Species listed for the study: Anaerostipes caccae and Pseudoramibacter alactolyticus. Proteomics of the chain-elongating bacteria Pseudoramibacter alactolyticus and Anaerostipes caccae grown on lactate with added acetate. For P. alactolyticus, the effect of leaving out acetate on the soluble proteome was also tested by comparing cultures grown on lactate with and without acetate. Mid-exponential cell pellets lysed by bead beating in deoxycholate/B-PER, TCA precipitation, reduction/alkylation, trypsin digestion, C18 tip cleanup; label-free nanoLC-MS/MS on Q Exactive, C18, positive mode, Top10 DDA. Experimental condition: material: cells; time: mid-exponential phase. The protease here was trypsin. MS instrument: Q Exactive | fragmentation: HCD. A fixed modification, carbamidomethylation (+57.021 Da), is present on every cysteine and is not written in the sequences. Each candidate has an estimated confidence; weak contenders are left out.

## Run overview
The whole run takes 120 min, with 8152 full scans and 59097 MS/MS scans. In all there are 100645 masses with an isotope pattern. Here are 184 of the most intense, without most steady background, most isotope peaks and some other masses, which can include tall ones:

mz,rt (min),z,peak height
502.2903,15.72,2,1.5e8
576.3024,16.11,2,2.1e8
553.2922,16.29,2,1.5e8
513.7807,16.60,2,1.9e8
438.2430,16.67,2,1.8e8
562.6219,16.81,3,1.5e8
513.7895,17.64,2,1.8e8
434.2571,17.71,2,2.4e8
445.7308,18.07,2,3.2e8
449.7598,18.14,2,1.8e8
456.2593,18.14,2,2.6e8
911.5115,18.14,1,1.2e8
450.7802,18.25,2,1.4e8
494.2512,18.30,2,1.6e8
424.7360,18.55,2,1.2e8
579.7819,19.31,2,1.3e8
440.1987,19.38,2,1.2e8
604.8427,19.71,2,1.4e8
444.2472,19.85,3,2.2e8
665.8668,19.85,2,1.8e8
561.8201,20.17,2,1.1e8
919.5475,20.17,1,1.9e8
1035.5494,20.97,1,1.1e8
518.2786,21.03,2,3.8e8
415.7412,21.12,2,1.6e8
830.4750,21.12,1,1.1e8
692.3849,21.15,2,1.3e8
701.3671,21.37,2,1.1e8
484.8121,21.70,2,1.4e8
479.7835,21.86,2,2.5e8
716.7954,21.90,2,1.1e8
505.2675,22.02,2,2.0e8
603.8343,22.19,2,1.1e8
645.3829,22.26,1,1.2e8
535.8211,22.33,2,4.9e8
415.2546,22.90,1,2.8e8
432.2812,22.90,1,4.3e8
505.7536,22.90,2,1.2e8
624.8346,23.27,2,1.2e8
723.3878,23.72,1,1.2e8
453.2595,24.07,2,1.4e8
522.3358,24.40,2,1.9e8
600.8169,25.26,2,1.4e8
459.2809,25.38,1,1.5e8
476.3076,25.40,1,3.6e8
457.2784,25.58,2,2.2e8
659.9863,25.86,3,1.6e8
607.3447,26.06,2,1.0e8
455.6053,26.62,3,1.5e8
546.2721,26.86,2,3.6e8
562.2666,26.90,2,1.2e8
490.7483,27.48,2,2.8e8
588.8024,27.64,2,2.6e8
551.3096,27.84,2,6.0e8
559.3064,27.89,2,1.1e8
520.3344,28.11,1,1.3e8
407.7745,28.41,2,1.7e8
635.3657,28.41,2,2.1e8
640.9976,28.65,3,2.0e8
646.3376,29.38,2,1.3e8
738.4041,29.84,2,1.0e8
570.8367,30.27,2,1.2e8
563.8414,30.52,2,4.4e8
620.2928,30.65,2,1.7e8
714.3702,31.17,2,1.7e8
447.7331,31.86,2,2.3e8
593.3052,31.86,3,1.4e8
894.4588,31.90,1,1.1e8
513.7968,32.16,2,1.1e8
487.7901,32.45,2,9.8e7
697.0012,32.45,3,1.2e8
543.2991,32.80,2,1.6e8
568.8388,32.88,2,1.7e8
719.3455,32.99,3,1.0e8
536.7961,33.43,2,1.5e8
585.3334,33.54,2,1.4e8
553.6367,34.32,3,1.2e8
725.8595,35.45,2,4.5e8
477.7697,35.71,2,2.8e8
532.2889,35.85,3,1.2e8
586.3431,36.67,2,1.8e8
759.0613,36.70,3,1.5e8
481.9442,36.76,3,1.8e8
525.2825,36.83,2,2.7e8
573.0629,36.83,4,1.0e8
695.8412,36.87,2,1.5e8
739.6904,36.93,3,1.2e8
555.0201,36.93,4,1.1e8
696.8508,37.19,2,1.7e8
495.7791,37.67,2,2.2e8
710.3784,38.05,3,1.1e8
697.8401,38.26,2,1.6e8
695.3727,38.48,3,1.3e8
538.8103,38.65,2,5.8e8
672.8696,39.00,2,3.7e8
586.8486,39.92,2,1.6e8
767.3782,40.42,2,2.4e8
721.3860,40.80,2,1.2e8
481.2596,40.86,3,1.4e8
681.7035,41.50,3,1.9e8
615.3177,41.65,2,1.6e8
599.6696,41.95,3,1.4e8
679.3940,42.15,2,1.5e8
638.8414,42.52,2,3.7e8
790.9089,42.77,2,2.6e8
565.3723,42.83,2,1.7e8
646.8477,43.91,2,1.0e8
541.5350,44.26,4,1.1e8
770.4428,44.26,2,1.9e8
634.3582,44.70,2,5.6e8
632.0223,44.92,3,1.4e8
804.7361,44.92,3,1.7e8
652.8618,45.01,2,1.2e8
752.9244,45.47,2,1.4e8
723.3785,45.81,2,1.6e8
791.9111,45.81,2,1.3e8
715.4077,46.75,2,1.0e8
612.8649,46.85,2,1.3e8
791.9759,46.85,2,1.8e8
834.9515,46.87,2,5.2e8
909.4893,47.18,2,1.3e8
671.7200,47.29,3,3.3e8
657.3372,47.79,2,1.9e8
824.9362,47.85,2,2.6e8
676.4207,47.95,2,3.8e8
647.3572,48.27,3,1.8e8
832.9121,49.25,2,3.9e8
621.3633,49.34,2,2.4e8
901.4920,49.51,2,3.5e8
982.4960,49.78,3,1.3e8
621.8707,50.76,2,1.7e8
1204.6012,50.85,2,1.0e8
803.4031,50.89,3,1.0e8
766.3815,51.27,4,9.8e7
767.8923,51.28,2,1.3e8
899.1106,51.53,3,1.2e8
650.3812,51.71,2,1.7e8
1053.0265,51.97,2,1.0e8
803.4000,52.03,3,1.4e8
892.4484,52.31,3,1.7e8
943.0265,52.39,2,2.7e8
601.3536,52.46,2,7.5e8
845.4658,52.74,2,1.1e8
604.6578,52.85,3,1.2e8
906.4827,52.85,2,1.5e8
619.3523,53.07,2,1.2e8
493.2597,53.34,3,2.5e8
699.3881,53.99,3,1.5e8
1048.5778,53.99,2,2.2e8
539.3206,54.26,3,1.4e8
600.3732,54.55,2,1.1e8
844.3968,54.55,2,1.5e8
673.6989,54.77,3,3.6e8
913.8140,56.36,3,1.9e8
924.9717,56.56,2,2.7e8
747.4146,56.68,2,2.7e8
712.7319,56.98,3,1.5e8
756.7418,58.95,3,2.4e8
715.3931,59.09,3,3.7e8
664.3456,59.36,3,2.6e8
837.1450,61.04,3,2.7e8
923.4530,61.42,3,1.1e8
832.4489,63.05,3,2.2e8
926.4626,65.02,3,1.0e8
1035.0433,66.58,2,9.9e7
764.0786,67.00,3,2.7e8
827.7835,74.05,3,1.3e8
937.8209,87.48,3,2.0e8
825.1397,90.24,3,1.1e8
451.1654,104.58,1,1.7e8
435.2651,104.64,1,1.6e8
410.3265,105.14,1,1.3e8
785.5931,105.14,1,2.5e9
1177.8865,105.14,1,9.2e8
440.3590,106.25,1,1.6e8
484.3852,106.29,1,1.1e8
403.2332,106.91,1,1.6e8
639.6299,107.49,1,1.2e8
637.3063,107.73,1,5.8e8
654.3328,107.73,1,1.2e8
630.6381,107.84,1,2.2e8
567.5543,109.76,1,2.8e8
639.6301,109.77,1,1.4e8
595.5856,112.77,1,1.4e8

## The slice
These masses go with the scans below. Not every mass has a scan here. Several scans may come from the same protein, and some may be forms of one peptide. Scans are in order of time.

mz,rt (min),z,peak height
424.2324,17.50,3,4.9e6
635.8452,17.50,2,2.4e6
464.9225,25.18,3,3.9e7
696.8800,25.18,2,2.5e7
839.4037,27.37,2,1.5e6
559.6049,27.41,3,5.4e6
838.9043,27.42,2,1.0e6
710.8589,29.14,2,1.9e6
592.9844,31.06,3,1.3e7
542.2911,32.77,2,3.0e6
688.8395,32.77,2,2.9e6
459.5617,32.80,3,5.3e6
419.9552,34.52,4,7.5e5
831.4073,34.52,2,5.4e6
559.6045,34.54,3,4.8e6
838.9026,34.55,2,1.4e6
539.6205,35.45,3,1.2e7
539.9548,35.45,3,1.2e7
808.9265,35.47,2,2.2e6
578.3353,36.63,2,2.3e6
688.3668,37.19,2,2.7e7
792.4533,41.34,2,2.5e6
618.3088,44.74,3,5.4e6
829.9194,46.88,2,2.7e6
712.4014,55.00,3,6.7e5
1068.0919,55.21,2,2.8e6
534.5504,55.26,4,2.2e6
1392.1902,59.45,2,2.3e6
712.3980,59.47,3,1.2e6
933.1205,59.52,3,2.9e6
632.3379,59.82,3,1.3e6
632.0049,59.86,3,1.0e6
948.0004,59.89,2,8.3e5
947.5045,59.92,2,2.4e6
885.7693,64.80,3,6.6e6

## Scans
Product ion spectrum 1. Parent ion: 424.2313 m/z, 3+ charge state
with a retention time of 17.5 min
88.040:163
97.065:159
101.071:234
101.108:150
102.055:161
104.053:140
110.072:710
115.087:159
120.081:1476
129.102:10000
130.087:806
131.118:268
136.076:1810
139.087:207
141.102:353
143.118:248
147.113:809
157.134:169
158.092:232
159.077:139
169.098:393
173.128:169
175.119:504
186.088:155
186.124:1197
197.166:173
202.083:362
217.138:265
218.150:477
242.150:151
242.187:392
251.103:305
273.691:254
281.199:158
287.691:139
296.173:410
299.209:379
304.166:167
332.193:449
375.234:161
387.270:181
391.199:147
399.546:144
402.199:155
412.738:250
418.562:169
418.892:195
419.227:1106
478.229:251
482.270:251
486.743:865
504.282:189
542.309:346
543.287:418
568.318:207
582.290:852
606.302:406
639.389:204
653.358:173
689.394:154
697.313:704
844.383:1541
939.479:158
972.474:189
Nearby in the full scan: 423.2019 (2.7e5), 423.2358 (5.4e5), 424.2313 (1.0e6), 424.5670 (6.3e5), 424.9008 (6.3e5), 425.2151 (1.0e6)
Ions assigned:
mz,ion
88.040,immonium D
101.108,immonium K
120.081,immonium F
129.102,y1-H2O
130.087,y1-NH3
136.076,immonium Y
141.102,b3-H2O(2+)
147.113,y1
158.092,internal NA-CO
169.098,b2-NH3
186.088,internal NA
186.124,b2
202.083,internal SN
218.150,y2
242.187,internal KI
251.103,internal YS
281.199,b3-H2O
287.691,b5(2+)
299.209,b3
332.193,y3
391.199,internal KFD
402.199,y4-NH3
418.562,parent-NH3(3+)
419.227,y4
478.229,y8-NH3(2+)
486.743,y8(2+)
504.282,internal IKFD
543.287,y9(2+)
582.290,y5
689.394,b6
697.313,y6
844.383,y7
939.479,b8
972.474,y8
Top candidate: GKIKFDYSNAK
P(correct): 99%
Not ruled out: none in contention
Protein: Glucose-6-phosphate isomerase (pgi, B0MH85, Anaerostipes caccae)

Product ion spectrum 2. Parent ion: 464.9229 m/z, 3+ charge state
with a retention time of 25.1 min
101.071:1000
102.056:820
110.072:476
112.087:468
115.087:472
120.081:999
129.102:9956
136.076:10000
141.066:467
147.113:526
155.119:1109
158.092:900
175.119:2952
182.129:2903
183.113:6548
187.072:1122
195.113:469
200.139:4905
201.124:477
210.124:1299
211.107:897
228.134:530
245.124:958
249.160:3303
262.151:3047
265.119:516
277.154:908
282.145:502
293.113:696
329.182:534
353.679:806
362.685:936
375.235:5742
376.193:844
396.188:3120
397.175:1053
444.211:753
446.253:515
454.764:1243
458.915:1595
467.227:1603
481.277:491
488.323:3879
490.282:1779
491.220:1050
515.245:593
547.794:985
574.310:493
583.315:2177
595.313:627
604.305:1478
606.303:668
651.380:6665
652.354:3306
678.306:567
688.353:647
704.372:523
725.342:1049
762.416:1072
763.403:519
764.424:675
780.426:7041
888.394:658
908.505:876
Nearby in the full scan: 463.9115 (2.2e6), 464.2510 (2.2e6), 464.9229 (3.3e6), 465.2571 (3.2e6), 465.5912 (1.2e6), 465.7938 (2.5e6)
Ions assigned:
mz,ion
101.071,a1
102.056,immonium E
112.087,immonium R-NH3
136.076,immonium Y
158.092,y1-NH3
175.119,y1
183.113,internal LS-H2O
187.072,internal AD
200.139,a2
201.124,internal LS
210.124,b2-H2O
211.107,b2-NH3
228.134,b2
245.124,y2-NH3
249.160,internal YL-CO
262.151,y2
265.119,internal EY-CO
277.154,internal YL
282.145,b3-NH3
293.113,internal EY
329.182,internal AKE
362.685,b7-H2O(2+)
375.235,y3
396.188,b4-H2O
397.175,b4-NH3
444.211,internal DAKE
446.253,y7-NH3(2+)
454.764,y7(2+)
458.915,parent-H2O(3+)
467.227,b5-H2O
481.277,y8-H2O(2+)
488.323,y4
490.282,y8(2+)
547.794,y9(2+)
574.310,y10-H2O(2+)
583.315,y10(2+)
651.380,y5
725.342,b7-NH3
762.416,y6-H2O
763.403,y6-NH3
780.426,y6
Top candidate: QVADAKEYLLSR
P(correct): 99%
Not ruled out: none in contention
Protein: Glucose-6-phosphate isomerase (pgi, B0MH85, Anaerostipes caccae)

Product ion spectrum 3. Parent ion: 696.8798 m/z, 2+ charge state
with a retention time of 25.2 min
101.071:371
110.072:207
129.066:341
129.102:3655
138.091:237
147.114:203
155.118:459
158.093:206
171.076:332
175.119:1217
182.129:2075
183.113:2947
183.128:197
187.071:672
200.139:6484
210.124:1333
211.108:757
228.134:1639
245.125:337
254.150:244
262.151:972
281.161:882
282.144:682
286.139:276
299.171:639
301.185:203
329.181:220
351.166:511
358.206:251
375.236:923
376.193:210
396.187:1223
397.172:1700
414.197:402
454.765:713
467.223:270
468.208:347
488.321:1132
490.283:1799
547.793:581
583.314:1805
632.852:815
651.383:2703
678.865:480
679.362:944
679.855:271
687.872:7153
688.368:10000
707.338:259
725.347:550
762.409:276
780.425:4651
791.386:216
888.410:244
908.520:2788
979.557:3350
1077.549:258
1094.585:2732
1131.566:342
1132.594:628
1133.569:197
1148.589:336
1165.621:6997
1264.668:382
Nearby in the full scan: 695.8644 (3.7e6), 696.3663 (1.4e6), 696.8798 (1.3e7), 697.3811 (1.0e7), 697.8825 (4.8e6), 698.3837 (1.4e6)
Same neutral mass as scan 2, in a different charge state and at about the same time. Shared peaks include scan 2's y3, y4, y5, y6, y7(2+), y8(2+), y9(2+) and y10(2+).
Ions assigned:
mz,ion
101.071,a1
158.093,y1-NH3
175.119,y1
187.071,internal AD
200.139,a2
210.124,b2-H2O
211.108,b2-NH3
228.134,b2
245.125,y2-NH3
262.151,y2
281.161,b3-H2O
282.144,b3-NH3
286.139,internal VAD
299.171,b3
329.181,internal AKE
358.206,y3-NH3
375.236,y3
396.187,b4-H2O
397.172,b4-NH3
414.197,b4
454.765,y7(2+)
467.223,b5-H2O
468.208,b5-NH3
488.321,y4
490.283,y8(2+)
547.793,y9(2+)
583.314,y10(2+)
632.852,y11(2+)
651.383,y5
687.872,parent-H2O(2+)
688.368,parent-NH3(2+)
725.347,b7-NH3
762.409,y6-H2O
780.425,y6
888.410,b8-NH3
908.520,y7
979.557,y8
1077.549,y9-NH3
1094.585,y9
1148.589,y10-NH3
1165.621,y10
Top candidate: QVADAKEYLLSR
P(correct): 99%
Not ruled out: none in contention
Protein: Glucose-6-phosphate isomerase (pgi, B0MH85, Anaerostipes caccae)

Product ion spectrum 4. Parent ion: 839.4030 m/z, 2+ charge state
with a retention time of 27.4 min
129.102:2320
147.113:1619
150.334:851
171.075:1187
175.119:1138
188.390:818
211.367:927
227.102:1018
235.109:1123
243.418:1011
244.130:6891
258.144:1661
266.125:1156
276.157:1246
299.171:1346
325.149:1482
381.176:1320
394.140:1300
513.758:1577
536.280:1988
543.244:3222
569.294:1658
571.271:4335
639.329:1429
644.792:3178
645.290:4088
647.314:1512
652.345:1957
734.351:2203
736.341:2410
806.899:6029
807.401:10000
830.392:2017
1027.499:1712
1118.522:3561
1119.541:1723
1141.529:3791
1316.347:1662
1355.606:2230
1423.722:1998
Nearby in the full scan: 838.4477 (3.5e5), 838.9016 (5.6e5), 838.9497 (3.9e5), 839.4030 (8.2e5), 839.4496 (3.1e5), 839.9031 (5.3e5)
Ions assigned:
mz,ion
129.102,y1-H2O
147.113,y1
235.109,a2
258.144,y2-H2O
276.157,y2
513.758,b8(2+)
536.280,y4
571.271,b9(2+)
644.792,b10(2+)
645.290,b10(2+) 13C
647.314,b5
830.392,parent-NH3(2+)
1141.529,b9
Top candidate: DFIRDHEIDM[Oxidation]IEK at M+1
P(correct): 99%
Not ruled out: none in contention
Protein: Glucose-6-phosphate isomerase (pgi, B0MH85, Anaerostipes caccae)

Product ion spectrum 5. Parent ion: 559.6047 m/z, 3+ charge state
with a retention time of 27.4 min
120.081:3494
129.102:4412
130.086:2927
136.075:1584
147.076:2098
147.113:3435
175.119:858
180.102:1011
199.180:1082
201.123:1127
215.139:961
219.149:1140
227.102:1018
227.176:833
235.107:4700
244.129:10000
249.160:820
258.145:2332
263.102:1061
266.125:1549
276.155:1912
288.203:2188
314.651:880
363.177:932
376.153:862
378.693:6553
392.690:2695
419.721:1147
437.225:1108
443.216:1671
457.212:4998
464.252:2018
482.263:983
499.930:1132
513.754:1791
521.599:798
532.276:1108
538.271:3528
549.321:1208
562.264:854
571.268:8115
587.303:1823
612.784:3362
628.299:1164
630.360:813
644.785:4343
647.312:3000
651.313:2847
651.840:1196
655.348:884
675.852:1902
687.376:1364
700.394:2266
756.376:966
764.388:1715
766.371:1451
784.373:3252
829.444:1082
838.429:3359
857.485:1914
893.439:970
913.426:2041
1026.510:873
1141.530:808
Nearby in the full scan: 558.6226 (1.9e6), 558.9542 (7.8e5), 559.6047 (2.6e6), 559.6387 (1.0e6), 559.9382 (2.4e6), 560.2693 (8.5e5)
Ions assigned:
mz,ion
120.081,immonium F
129.102,y1-H2O
130.086,y1-NH3
147.113,y1
235.107,a2
258.145,y2-H2O
263.102,b2
276.155,y2
376.153,internal IDM[Oxidation]
392.690,b6(2+)
457.212,b7(2+)
513.754,b8(2+)
538.271,parent-CH4SO(3+)
562.264,b9-H2O(2+)
571.268,b9(2+)
587.303,y5-CH4SO
644.785,b10(2+)
647.312,b5
756.376,a6
764.388,y6
766.371,b6-H2O
784.373,b6
893.439,y7
913.426,b7
1026.510,b8
1141.530,b9
Top candidate: DFIRDHEIDM[Oxidation]IEK
P(correct): 99%
Not ruled out: none in contention
Protein: Glucose-6-phosphate isomerase (pgi, B0MH85, Anaerostipes caccae)

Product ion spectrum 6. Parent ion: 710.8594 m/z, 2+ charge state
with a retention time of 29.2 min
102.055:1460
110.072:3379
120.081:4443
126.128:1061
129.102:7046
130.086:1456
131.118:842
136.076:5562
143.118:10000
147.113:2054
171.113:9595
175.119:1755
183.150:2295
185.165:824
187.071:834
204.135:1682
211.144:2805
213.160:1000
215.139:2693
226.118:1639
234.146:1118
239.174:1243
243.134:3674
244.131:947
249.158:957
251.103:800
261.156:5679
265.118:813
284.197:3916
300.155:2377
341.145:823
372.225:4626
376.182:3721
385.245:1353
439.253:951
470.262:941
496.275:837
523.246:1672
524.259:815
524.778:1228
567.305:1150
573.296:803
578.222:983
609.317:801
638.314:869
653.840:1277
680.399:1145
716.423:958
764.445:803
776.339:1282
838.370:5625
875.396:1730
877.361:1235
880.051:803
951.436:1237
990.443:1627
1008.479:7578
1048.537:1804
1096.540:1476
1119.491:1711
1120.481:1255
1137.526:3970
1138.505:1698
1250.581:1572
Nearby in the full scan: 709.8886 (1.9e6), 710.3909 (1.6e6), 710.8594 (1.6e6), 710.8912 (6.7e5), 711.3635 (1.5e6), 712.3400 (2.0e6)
Ions assigned:
mz,ion
102.055,immonium E
120.081,immonium F
129.102,y1-H2O
130.086,y1-NH3
143.118,a2
147.113,y1
171.113,b2
185.165,internal VI-CO
187.071,internal EG
213.160,internal VI
215.139,internal IE-CO
243.134,internal IE
244.131,y2-NH3
261.156,y2
284.197,b3
300.155,internal IEG
376.182,y3
470.262,b5
523.246,y4
838.370,y7
1008.479,y9
1120.481,y10-NH3
1137.526,y10
Top candidate: AVIEGLSNNFN[Deamidated]NK
P(correct): 95%
Not ruled out: none in contention
Protein: Glucose-6-phosphate isomerase (pgi, B0MH85, Anaerostipes caccae)

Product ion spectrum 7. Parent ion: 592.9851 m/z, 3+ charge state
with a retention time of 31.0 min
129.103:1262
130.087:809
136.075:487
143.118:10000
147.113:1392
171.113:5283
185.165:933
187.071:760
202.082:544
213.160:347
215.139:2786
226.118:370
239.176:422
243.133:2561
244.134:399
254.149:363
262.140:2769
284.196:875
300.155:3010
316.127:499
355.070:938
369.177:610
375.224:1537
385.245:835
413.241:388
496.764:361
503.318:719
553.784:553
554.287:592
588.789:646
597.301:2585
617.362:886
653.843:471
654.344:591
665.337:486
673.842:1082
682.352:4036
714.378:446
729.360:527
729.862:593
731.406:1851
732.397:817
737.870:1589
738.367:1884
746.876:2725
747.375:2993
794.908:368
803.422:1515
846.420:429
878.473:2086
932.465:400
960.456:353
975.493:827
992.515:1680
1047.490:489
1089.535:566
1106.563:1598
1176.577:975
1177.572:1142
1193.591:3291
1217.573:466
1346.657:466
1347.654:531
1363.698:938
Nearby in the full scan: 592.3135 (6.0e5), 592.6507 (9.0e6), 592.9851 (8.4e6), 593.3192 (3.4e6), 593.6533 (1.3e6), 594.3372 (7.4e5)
Ions assigned:
mz,ion
129.103,y1-H2O
130.087,y1-NH3
143.118,a2
147.113,y1
171.113,b2
185.165,internal VI-CO
187.071,internal EG
202.082,internal SN
213.160,internal VI
215.139,internal IE-CO
243.133,internal IE
262.140,y2
284.196,b3
300.155,internal IEG
316.127,internal SNN
375.224,y3
385.245,a4
413.241,b4
496.764,y8(2+)
503.318,y4
553.784,y9(2+)
554.287,y9(2+) 13C
588.789,y10-NH3(2+)
597.301,y10(2+)
617.362,y5
653.843,y11(2+)
654.344,y11(2+) 13C
673.842,y12-NH3(2+)
682.352,y12(2+)
714.378,y6-NH3
731.406,y6
737.870,y13-H2O(2+)
738.367,y13-NH3(2+)
746.876,y13(2+)
747.375,y13(2+) 13C
794.908,y14-NH3(2+)
803.422,y14(2+)
878.473,y7
975.493,y8-NH3
992.515,y8
1089.535,y9-NH3
1106.563,y9
1176.577,y10-NH3
1177.572,y10-NH3 13C
1193.591,y10
1363.698,y12
Top candidate: AVIEGLSNNFNNKLDK at M+1
P(correct): 99%
Not ruled out: none in contention
Protein: Glucose-6-phosphate isomerase (pgi, B0MH85, Anaerostipes caccae)

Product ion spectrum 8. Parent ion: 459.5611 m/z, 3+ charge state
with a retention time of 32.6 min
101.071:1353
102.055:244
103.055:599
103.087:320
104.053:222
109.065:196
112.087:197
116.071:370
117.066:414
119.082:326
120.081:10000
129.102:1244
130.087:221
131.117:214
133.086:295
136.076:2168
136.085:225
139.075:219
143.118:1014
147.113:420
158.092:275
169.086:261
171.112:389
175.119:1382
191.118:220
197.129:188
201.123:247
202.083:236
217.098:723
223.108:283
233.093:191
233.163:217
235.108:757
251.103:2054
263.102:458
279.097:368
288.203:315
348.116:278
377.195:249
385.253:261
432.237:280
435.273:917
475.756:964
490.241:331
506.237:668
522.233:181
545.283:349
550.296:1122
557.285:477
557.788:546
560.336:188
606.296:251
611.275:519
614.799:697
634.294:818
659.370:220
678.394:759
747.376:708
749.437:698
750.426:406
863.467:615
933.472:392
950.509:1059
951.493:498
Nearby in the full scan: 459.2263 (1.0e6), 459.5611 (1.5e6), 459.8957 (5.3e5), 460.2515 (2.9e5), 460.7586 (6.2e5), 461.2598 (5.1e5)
Ions assigned:
mz,ion
112.087,immonium R-NH3
120.081,immonium F
136.076,immonium Y
158.092,y1-NH3
175.119,y1
202.083,internal SN
223.108,internal YS-CO
233.093,internal YS-H2O
235.108,a2
251.103,internal YS
263.102,b2
279.097,internal DY
288.203,y2
432.237,y7(2+)
435.273,y3
475.756,y8(2+)
550.296,y4
557.285,y9(2+)
557.788,y9(2+) 13C
606.296,y10-NH3(2+)
614.799,y10(2+)
678.394,y5
749.437,y6
863.467,y7
933.472,y8-NH3
950.509,y8
Top candidate: FDYSNAKDFIR at M+1
P(correct): 99%
Not ruled out: none in contention
Protein: Glucose-6-phosphate isomerase (pgi, B0MH85, Anaerostipes caccae)

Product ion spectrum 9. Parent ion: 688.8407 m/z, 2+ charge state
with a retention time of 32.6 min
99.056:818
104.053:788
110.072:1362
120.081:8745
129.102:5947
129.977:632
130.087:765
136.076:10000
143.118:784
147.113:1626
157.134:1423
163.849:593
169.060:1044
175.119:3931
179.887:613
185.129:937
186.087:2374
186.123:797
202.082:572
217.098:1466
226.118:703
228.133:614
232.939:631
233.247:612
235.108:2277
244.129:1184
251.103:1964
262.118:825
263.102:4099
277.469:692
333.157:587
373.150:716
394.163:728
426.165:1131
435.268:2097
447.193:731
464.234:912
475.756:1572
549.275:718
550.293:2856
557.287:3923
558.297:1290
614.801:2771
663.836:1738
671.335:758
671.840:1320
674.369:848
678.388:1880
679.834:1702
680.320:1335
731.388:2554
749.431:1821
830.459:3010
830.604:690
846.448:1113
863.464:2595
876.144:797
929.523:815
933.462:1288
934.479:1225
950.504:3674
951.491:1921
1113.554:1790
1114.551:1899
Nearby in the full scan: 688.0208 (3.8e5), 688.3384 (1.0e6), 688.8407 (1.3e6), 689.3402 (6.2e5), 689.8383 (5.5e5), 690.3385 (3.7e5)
Ions assigned:
mz,ion
120.081,immonium F
136.076,immonium Y
175.119,y1
186.087,internal NA
202.082,internal SN
235.108,a2
244.129,internal KD
251.103,internal YS
263.102,b2
426.165,b3
435.268,y3
475.756,y8(2+)
550.293,y4
557.287,y9(2+)
614.801,y10(2+)
678.388,y5
749.431,y6
846.448,y7-NH3
863.464,y7
933.462,y8-NH3
950.504,y8
1113.554,y9
1114.551,y9 13C
Top candidate: FDYSNAKDFIR at M+1
P(correct): 99%
Not ruled out: none in contention
Protein: Glucose-6-phosphate isomerase (pgi, B0MH85, Anaerostipes caccae)

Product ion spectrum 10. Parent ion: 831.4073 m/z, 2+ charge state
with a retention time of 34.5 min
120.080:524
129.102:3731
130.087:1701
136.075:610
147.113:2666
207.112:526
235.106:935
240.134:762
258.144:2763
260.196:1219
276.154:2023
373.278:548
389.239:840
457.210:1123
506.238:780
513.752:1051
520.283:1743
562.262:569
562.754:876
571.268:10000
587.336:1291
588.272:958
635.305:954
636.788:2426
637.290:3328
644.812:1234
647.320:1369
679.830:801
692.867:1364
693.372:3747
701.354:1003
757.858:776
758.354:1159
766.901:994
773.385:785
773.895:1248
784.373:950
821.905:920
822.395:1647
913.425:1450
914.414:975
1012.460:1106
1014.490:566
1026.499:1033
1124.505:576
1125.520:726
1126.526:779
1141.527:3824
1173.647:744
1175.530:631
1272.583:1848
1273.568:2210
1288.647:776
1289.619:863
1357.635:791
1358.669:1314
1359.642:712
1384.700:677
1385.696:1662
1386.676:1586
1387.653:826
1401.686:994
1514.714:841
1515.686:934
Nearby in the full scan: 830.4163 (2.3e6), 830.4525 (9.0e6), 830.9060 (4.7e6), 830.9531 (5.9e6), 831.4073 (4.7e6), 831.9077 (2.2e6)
Ions assigned:
mz,ion
120.080,immonium F
129.102,y1-H2O
130.087,y1-NH3
147.113,y1
235.106,a2
258.144,y2-H2O
276.154,y2
389.239,y3
457.210,b7(2+)
513.752,b8(2+)
520.283,y4
562.262,b9-H2O(2+)
562.754,b9-NH3(2+)
571.268,b9(2+)
635.305,y5
636.788,b10(2+)
637.290,b10(2+) 13C
647.320,b5
757.858,b12(2+)
758.354,b12(2+) 13C
773.385,y12(2+)
784.373,b6
821.905,parent-H2O(2+)
822.395,parent-NH3(2+)
913.425,b7
1014.490,y8
1026.499,b8
1124.505,b9-NH3
1141.527,b9
1272.583,b10
1514.714,b12
Top candidate: DFIRDHEIDMIEK at M+1
P(correct): 99%
Not ruled out: none in contention
Protein: Glucose-6-phosphate isomerase (pgi, B0MH85, Anaerostipes caccae)

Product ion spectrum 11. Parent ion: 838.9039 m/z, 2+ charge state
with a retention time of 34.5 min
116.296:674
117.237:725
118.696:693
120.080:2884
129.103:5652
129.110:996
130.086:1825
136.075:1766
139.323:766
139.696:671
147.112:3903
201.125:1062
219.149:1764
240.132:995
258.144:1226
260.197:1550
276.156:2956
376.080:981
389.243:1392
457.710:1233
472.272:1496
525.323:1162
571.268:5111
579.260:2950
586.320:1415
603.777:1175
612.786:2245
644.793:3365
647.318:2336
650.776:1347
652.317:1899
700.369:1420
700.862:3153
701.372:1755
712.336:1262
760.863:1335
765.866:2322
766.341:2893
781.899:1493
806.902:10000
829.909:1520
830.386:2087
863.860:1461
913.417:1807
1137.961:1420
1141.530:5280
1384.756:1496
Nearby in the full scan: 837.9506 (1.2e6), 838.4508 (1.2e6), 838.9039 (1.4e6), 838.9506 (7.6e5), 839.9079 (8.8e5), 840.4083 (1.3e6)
Same neutral mass as scan 5, in a different charge state, but 7 min later. The peaks in common include scan 5's b5, b7, b9, b9(2+), b10(2+), y1 and y2.
Ions assigned:
mz,ion
120.080,immonium F
129.103,y1-H2O
130.086,y1-NH3
147.112,y1
258.144,y2-H2O
276.156,y2
389.243,y3
571.268,b9(2+)
644.793,b10(2+)
647.318,b5
806.902,parent-CH4SO(2+)
830.386,parent-NH3(2+)
913.417,b7
1141.530,b9
Top candidate: DFIRDHEIDM[Oxidation]IEK
P(correct): 99%
Not ruled out: none in contention
Protein: Glucose-6-phosphate isomerase (pgi, B0MH85, Anaerostipes caccae)

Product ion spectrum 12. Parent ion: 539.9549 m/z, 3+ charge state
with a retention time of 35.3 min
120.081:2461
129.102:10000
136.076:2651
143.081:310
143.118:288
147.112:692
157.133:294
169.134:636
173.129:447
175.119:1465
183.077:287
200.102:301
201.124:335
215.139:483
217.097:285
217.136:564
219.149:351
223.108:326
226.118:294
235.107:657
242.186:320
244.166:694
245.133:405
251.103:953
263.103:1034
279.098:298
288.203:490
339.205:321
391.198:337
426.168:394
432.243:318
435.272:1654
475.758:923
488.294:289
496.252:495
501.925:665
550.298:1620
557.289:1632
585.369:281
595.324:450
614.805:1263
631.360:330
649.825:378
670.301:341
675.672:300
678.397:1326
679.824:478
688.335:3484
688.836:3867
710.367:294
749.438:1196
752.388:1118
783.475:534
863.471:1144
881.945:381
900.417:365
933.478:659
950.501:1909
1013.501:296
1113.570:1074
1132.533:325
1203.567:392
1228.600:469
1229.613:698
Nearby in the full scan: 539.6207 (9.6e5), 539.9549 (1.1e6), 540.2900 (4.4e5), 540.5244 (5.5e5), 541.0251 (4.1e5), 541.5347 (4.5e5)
Ions assigned:
mz,ion
120.081,immonium F
136.076,immonium Y
175.119,y1
223.108,internal YS-CO
235.107,internal FD-CO
242.186,b2
251.103,internal YS
263.103,internal FD
279.098,internal DY
288.203,y2
391.198,internal KFD
426.168,internal FDY
432.243,y7(2+)
435.272,y3
475.758,y8(2+)
501.925,y12(3+)
550.298,y4
557.289,y9(2+)
614.805,y10(2+)
678.397,y5
679.824,y11-NH3(2+)
688.335,y11(2+)
688.836,y11(2+) 13C
749.438,y6
752.388,y12(2+)
863.471,y7
933.478,y8-NH3
950.501,y8
1113.570,y9
1228.600,y10
1229.613,y10 13C
Top candidate: IKFDYSNAKDFIR at M+1
P(correct): 99%
Not ruled out: none in contention
Protein: Glucose-6-phosphate isomerase (pgi, B0MH85, Anaerostipes caccae)

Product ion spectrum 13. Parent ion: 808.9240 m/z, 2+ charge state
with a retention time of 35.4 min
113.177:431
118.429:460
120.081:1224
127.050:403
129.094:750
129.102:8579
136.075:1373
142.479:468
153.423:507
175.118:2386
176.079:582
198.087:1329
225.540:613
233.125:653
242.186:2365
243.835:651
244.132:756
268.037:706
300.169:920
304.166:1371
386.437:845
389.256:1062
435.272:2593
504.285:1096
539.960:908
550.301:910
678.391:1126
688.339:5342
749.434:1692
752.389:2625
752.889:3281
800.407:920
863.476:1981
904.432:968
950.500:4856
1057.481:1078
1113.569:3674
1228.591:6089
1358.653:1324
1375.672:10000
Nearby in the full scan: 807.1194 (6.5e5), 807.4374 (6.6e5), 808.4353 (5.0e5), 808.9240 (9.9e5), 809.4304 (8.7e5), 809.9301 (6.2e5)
Ions assigned:
mz,ion
120.081,immonium F
136.075,immonium Y
175.118,y1
242.186,b2
244.132,internal KD
389.256,b3
435.272,y3
504.285,b4
550.301,y4
678.391,y5
688.339,y11(2+)
749.434,y6
752.389,y12(2+)
752.889,y12(2+) 13C
800.407,parent-NH3(2+)
863.476,y7
950.500,y8
1113.569,y9
1228.591,y10
1358.653,y11-NH3
1375.672,y11
Top candidate: IKFDYSNAKDFIR
P(correct): 99%
Not ruled out: none in contention
Protein: Glucose-6-phosphate isomerase (pgi, B0MH85, Anaerostipes caccae)

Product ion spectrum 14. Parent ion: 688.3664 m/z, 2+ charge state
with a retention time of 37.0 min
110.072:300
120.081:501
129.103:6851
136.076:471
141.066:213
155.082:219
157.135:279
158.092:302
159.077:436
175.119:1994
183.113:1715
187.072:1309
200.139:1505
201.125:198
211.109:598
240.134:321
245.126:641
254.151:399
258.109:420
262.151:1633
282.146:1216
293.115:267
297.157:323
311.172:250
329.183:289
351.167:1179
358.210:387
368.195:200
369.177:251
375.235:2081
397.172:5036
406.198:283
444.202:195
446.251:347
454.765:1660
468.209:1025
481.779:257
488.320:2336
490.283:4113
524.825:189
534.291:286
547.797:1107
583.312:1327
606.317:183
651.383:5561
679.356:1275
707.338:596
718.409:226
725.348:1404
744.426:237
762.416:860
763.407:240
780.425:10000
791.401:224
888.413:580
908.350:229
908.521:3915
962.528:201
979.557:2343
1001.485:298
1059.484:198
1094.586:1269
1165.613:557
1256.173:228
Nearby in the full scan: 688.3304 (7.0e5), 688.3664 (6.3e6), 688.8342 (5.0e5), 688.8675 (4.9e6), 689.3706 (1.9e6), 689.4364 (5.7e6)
Against scan 3, this peptide measures about 17.03 Da lighter. Recurring here: scan 3's y7, y7(2+), y8, y8(2+), y9, y9(2+), y10 and y10(2+). Shifted by that mass: that scan's b2 to 211.109, b3 to 282.146, b4 to 397.172.
Ions assigned:
mz,ion
136.076,immonium Y
158.092,y1-NH3
159.077,internal AD-CO
175.119,y1
183.113,a2
187.072,internal AD
200.139,internal AK
201.125,internal LS
211.109,b2
245.126,y2-NH3
254.151,a3
258.109,internal ADA
262.151,y2
282.146,b3
293.115,internal EY
311.172,internal AKE-H2O
329.183,internal AKE
358.210,y3-NH3
369.177,a4
375.235,y3
397.172,b4
406.198,internal EYL
446.251,y7-NH3(2+)
454.765,y7(2+)
468.209,b5
488.320,y4
490.283,y8(2+)
534.291,internal KEYL
547.797,y9(2+)
583.312,y10(2+)
651.383,y5
679.356,parent-H2O(2+)
707.338,b7-H2O
725.348,b7
762.416,y6-H2O
763.407,y6-NH3
780.425,y6
888.413,b8
908.521,y7
962.528,y8-NH3
979.557,y8
1001.485,b9
1094.586,y9
1165.613,y10
Top candidate: [Gln->pyro-Glu]-QVADAKEYLLSR
P(correct): 99%
Not ruled out: none in contention
Protein: Glucose-6-phosphate isomerase (pgi, B0MH85, Anaerostipes caccae)

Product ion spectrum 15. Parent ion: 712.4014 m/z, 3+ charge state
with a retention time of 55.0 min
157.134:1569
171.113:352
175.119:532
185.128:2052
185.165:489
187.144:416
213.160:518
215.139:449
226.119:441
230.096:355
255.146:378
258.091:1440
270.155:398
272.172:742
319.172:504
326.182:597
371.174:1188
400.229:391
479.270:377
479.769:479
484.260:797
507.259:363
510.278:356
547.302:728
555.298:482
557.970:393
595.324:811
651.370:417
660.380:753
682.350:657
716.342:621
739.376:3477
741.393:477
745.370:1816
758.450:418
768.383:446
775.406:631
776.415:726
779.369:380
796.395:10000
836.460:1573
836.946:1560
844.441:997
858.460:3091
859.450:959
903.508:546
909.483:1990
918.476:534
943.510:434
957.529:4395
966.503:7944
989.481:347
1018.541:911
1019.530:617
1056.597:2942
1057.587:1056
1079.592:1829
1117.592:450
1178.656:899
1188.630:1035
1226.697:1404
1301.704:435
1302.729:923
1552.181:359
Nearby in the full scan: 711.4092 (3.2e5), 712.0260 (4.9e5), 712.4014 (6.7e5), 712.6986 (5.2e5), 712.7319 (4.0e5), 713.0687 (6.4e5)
Ions assigned:
mz,ion
171.113,internal IG
175.119,y1
185.165,internal VL-CO
213.160,internal VL
319.172,y3
479.270,b9(2+)
595.324,y5
682.350,y6
739.376,y7
745.370,b7
779.369,y8-NH3
796.395,y8
858.460,b8
909.483,y9
957.529,b9
966.503,y10
1056.597,b10
1079.592,y11
1178.656,y12
1226.697,b12
Top candidate: IKSDSDVLVVIGIGGSYLGSR
P(correct): 90%
Not ruled out: none in contention
Protein: Glucose-6-phosphate isomerase (pgi, B0MH85, Anaerostipes caccae)

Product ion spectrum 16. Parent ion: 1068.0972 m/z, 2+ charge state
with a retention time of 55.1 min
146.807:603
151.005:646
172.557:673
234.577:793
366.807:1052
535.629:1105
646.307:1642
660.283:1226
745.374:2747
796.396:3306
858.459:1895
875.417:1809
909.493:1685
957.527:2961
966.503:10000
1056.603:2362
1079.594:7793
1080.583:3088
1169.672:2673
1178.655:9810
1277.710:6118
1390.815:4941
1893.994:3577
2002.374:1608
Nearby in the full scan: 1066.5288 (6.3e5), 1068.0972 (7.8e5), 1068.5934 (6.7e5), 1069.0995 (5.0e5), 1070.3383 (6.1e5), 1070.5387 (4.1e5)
The same neutral mass as scan 15, at another charge and at about the same time. Shared peaks include scan 15's b7, b8, b9, b10, y8, y10, y11 and y12.
Ions assigned:
mz,ion
646.307,b6
745.374,b7
796.396,y8
858.459,b8
957.527,b9
966.503,y10
1056.603,b10
1079.594,y11
1169.672,b11
1178.655,y12
1390.815,y14
1893.994,y19
Top candidate: IKSDSDVLVVIGIGGSYLGSR
P(correct): 90%
Not ruled out: none in contention
Protein: Glucose-6-phosphate isomerase (pgi, B0MH85, Anaerostipes caccae)

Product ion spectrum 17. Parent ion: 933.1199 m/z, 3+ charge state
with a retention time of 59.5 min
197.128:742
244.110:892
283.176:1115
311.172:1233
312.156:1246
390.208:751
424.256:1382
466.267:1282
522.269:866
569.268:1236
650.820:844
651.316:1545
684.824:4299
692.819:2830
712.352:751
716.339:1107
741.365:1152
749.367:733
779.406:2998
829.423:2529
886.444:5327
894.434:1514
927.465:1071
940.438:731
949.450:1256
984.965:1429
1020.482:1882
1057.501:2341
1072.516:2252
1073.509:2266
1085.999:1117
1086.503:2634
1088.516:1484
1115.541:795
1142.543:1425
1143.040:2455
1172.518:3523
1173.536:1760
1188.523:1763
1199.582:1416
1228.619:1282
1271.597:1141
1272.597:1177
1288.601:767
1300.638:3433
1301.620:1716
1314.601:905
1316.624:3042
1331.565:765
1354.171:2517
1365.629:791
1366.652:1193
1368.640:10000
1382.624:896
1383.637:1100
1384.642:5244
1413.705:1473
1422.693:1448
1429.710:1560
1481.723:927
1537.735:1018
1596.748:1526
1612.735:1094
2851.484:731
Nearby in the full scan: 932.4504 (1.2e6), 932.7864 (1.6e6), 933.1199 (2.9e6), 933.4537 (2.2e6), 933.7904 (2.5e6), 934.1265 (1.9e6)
Ions assigned:
mz,ion
197.128,internal PV
283.176,b3
312.156,internal PVD
390.208,y6(2+)
522.269,y4
569.268,b6
651.316,y5
684.824,y11(2+)
716.339,b7
741.365,y12(2+)
779.406,y6
829.423,b8
886.444,b9
894.434,y7
984.965,y16(2+)
1057.501,y8
1088.516,b10
1172.518,y9
1271.597,y10
1272.597,y10 13C
1316.624,b12
1368.640,y11
1429.710,b13
1481.723,y12
1596.748,y13
Top candidate: KGPGNDFLGW[Oxidation]IDLPVDYDKEEFAR
P(correct): 70%
Not ruled out: none in contention
Protein: Glucose-6-phosphate isomerase (pgi, B0MH85, Anaerostipes caccae), if the peptide is right

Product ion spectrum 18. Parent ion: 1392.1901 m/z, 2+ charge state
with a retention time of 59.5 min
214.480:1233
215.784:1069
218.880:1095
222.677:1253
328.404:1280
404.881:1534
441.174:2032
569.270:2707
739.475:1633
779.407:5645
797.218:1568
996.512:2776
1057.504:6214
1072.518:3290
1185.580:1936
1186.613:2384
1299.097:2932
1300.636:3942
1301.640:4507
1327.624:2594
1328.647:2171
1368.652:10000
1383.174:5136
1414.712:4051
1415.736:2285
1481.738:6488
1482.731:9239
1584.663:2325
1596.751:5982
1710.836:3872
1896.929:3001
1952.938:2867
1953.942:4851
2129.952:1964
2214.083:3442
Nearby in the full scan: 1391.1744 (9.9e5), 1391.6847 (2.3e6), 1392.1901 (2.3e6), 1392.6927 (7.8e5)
Ions assigned:
mz,ion
569.270,b6
779.407,y6
1057.504,y8
1072.518,b10
1300.636,b12
1301.640,b12 13C
1368.652,y11
1481.738,y12
1482.731,y12 13C
1596.751,y13
1952.938,y16
1953.942,y16 13C
Top candidate: KGPGNDFLGWIDLPVDYDKEEFAR at M+2
P(correct): 90%
Not ruled out: none in contention
Protein: Glucose-6-phosphate isomerase (pgi, B0MH85, Anaerostipes caccae)

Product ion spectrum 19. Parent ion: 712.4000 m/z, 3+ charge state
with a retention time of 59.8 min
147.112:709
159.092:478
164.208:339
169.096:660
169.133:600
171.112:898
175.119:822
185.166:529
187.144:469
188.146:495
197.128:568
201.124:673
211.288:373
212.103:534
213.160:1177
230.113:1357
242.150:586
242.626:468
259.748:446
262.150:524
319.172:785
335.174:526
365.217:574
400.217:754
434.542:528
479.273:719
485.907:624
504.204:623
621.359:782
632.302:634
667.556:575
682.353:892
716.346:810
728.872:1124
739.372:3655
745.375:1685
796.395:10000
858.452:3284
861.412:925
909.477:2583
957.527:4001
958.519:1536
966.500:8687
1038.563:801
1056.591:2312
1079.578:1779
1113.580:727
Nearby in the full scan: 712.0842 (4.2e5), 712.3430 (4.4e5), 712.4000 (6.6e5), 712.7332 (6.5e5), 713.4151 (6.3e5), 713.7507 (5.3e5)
Same neutral mass as scan 16, in a different charge state, but 5 min later. The peaks in common include that scan's b7, b8, b9, b10, y8, y10 and y11.
Ions assigned:
mz,ion
171.112,internal IG
175.119,y1
185.166,internal VL-CO
213.160,internal VL
262.150,y2
319.172,y3
479.273,b9(2+)
682.353,y6
739.372,y7
745.375,b7
796.395,y8
858.452,b8
909.477,y9
957.527,b9
966.500,y10
1056.591,b10
1079.578,y11
Top candidate: IKSDSDVLVVIGIGGSYLGSR
P(correct): 99%
Not ruled out: none in contention
Protein: Glucose-6-phosphate isomerase (pgi, B0MH85, Anaerostipes caccae)

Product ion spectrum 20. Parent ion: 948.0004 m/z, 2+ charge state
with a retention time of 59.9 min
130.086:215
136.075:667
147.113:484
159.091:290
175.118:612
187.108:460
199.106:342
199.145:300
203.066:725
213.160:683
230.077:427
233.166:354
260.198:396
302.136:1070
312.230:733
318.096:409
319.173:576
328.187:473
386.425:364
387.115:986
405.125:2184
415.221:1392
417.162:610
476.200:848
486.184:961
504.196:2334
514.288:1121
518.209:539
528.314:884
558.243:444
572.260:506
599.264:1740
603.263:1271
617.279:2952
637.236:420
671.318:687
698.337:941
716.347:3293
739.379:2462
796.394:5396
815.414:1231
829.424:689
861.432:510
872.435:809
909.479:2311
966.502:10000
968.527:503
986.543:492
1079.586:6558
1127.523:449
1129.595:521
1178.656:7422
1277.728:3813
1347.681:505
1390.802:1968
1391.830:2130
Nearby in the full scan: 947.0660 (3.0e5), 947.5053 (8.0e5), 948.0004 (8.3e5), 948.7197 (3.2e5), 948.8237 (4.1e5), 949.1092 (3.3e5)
Ions assigned:
mz,ion
136.075,immonium Y
175.118,y1
199.145,internal VV
203.066,b2
213.160,internal VL
302.136,internal SDV
312.230,internal VLV
318.096,internal DSD
319.173,y3
328.187,internal DVL
387.115,b4-H2O
405.125,b4
415.221,internal SDVL
417.162,internal DSDV
476.200,a5
486.184,b5-H2O
504.196,b5
599.264,b6-H2O
617.279,b6
698.337,b7-H2O
716.347,b7
739.379,y7
796.394,y8
815.414,b8
909.479,y9
966.502,y10
1079.586,y11
1178.656,y12
1277.728,y13
1390.802,y14
Top candidate: SDSDVLVVIGIGGSYLGSR at M+1
P(correct): 99%
Not ruled out: none in contention
Protein: Glucose-6-phosphate isomerase (pgi, B0MH85, Anaerostipes caccae)

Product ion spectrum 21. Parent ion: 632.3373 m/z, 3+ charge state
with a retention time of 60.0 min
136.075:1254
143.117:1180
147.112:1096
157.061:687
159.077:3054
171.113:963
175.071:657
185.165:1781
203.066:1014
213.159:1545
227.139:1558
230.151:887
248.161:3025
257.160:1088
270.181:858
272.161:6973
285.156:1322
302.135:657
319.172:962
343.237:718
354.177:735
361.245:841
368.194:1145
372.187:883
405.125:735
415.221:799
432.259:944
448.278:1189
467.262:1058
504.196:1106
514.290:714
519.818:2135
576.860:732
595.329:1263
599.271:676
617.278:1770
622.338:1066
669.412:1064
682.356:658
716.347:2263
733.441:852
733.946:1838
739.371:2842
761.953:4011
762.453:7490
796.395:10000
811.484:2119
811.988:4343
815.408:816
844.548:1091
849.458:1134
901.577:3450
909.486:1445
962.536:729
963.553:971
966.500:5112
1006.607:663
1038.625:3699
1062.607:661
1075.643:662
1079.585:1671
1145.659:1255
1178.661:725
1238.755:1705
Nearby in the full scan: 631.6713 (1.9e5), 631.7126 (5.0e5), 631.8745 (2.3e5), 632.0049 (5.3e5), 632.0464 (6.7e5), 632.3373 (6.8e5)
Ions assigned:
mz,ion
136.075,immonium Y
175.071,a2
203.066,b2
270.181,internal VIG
285.156,internal GIGG
302.135,internal SDV
319.172,y3
405.125,b4
415.221,internal SDVL
432.259,y4
504.196,b5
595.329,y5
599.271,b6-H2O
617.278,b6
682.356,y6
716.347,b7
739.371,y7
796.395,y8
815.408,b8
909.486,y9
966.500,y10
1079.585,y11
1178.661,y12
Top candidate: SDSDVLVVIGIGGSYLGSR at M+1
P(correct): 99%
Not ruled out: none in contention
Protein: Glucose-6-phosphate isomerase (pgi, B0MH85, Anaerostipes caccae)

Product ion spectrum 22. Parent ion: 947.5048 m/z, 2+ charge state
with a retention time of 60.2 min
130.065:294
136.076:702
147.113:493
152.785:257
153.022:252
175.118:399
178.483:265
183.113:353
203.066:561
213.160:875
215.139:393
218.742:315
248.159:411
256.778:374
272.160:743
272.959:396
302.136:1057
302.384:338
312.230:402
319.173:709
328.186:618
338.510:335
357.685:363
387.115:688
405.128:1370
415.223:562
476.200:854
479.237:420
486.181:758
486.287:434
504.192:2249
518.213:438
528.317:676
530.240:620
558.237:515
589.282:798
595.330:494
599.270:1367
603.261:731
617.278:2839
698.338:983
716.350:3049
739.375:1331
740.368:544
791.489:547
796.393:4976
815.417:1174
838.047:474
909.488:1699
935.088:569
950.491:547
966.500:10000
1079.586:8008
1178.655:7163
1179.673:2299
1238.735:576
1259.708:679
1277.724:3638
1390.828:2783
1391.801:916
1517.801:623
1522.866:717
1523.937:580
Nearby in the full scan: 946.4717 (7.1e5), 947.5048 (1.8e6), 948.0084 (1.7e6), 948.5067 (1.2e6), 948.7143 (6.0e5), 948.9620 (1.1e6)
Compared with scan 19, this peptide measures about 241.18 Da lighter. Shared peaks include scan 19's y1, y3, y7, y8, y9, y10 and y11. Shifted by that mass: scan 19's b7 to 504.192 (b5 here), b8 to 617.278 (b6 here), b9 to 716.350 (b7 here), b10 to 815.417 (b8 here).
Ions assigned:
mz,ion
136.076,immonium Y
175.118,y1
203.066,b2
213.160,internal VL
302.136,internal SDV
312.230,internal VLV
319.173,y3
328.186,internal DVL
387.115,b4-H2O
405.128,b4
415.223,y4-NH3
476.200,a5
486.181,b5-H2O
504.192,b5
589.282,a6
595.330,y5
599.270,b6-H2O
617.278,b6
698.338,b7-H2O
716.350,b7
739.375,y7
796.393,y8
815.417,b8
909.488,y9
966.500,y10
1079.586,y11
1178.655,y12
1259.708,y13-H2O
1277.724,y13
1390.828,y14
Top candidate: SDSDVLVVIGIGGSYLGSR
P(correct): 99%
Not ruled out: none in contention
Protein: Glucose-6-phosphate isomerase (pgi, B0MH85, Anaerostipes caccae)

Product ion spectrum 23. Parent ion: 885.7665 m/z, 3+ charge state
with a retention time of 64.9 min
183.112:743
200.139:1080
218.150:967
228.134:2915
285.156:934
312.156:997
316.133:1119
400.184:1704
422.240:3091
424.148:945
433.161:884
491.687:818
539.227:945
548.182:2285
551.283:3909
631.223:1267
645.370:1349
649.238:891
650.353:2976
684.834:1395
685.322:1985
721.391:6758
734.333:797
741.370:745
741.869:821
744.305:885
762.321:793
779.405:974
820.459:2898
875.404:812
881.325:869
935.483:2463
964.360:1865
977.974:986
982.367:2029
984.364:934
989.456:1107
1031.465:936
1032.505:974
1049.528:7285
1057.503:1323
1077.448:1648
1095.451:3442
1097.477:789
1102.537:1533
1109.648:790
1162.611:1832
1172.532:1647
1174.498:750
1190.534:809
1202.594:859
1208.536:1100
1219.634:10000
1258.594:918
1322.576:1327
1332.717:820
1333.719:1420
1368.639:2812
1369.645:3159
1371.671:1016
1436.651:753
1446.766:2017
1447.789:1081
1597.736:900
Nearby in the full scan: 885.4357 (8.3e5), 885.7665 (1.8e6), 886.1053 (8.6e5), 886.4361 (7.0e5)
Ions assigned:
mz,ion
424.148,b5-NH3
684.834,y11(2+)
741.370,y12(2+)
741.869,y12(2+) 13C
779.405,y6
1057.503,b10
1172.532,b11
1368.639,y11
1369.645,y11 13C
Top candidate: GPGNDFLGWIDLPVDYDKEEFAR at M+2
P(correct): 55%
Not ruled out: none in contention
Protein: Glucose-6-phosphate isomerase (pgi, B0MH85, Anaerostipes caccae), if the peptide is right

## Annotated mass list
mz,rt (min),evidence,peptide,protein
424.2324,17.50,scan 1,GKIKFDYSNAK,pgi
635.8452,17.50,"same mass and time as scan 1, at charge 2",GKIKFDYSNAK,pgi
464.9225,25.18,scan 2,QVADAKEYLLSR,pgi
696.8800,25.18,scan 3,QVADAKEYLLSR,pgi
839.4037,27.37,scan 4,DFIRDHEIDM[Oxidation]IEK at M+1,pgi
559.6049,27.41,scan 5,DFIRDHEIDM[Oxidation]IEK,pgi
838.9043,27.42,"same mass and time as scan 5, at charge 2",DFIRDHEIDM[Oxidation]IEK,pgi
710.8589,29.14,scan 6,AVIEGLSNNFN[Deamidated]NK,pgi
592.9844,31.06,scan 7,AVIEGLSNNFNNKLDK at M+1,pgi
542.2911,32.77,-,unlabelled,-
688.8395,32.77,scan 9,FDYSNAKDFIR at M+1,pgi
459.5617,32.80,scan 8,FDYSNAKDFIR at M+1,pgi
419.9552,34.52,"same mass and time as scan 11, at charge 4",DFIRDHEIDM[Oxidation]IEK,pgi
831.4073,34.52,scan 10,DFIRDHEIDMIEK at M+1,pgi
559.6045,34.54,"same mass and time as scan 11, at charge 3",DFIRDHEIDM[Oxidation]IEK,pgi
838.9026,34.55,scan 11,DFIRDHEIDM[Oxidation]IEK,pgi
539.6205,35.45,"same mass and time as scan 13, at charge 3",IKFDYSNAKDFIR,pgi
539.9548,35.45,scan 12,IKFDYSNAKDFIR at M+1,pgi
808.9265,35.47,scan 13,IKFDYSNAKDFIR,pgi
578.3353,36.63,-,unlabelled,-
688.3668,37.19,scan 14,[Gln->pyro-Glu]-QVADAKEYLLSR,pgi
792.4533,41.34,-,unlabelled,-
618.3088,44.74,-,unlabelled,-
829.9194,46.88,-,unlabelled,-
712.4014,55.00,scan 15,IKSDSDVLVVIGIGGSYLGSR,pgi
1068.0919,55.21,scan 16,IKSDSDVLVVIGIGGSYLGSR,pgi
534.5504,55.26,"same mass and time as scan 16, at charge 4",IKSDSDVLVVIGIGGSYLGSR,pgi
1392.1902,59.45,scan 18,KGPGNDFLGWIDLPVDYDKEEFAR at M+2,pgi
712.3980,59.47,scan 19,IKSDSDVLVVIGIGGSYLGSR,pgi
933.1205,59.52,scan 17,KGPGNDFLGW[Oxidation]IDLPVDYDKEEFAR (uncertain),"pgi, if the peptide is right"
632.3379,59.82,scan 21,SDSDVLVVIGIGGSYLGSR at M+1,pgi
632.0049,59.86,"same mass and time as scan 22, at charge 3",SDSDVLVVIGIGGSYLGSR,pgi
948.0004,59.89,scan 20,SDSDVLVVIGIGGSYLGSR at M+1,pgi
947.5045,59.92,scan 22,SDSDVLVVIGIGGSYLGSR,pgi
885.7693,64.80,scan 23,GPGNDFLGWIDLPVDYDKEEFAR at M+2 (uncertain),"pgi, if the peptide is right"

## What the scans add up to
- Scans 1, 2, 3, 4, 5, 6, 7, 8, 9, 10, 11, 12, 13, 14, 15, 16, 18, 19, 20, 21 and 22: 10 peptides of Glucose-6-phosphate isomerase (pgi, B0MH85, Anaerostipes caccae). These scans cover residues 2-61 and 69-105 of its 448 residues. Scans 17 and 23 may belong here too.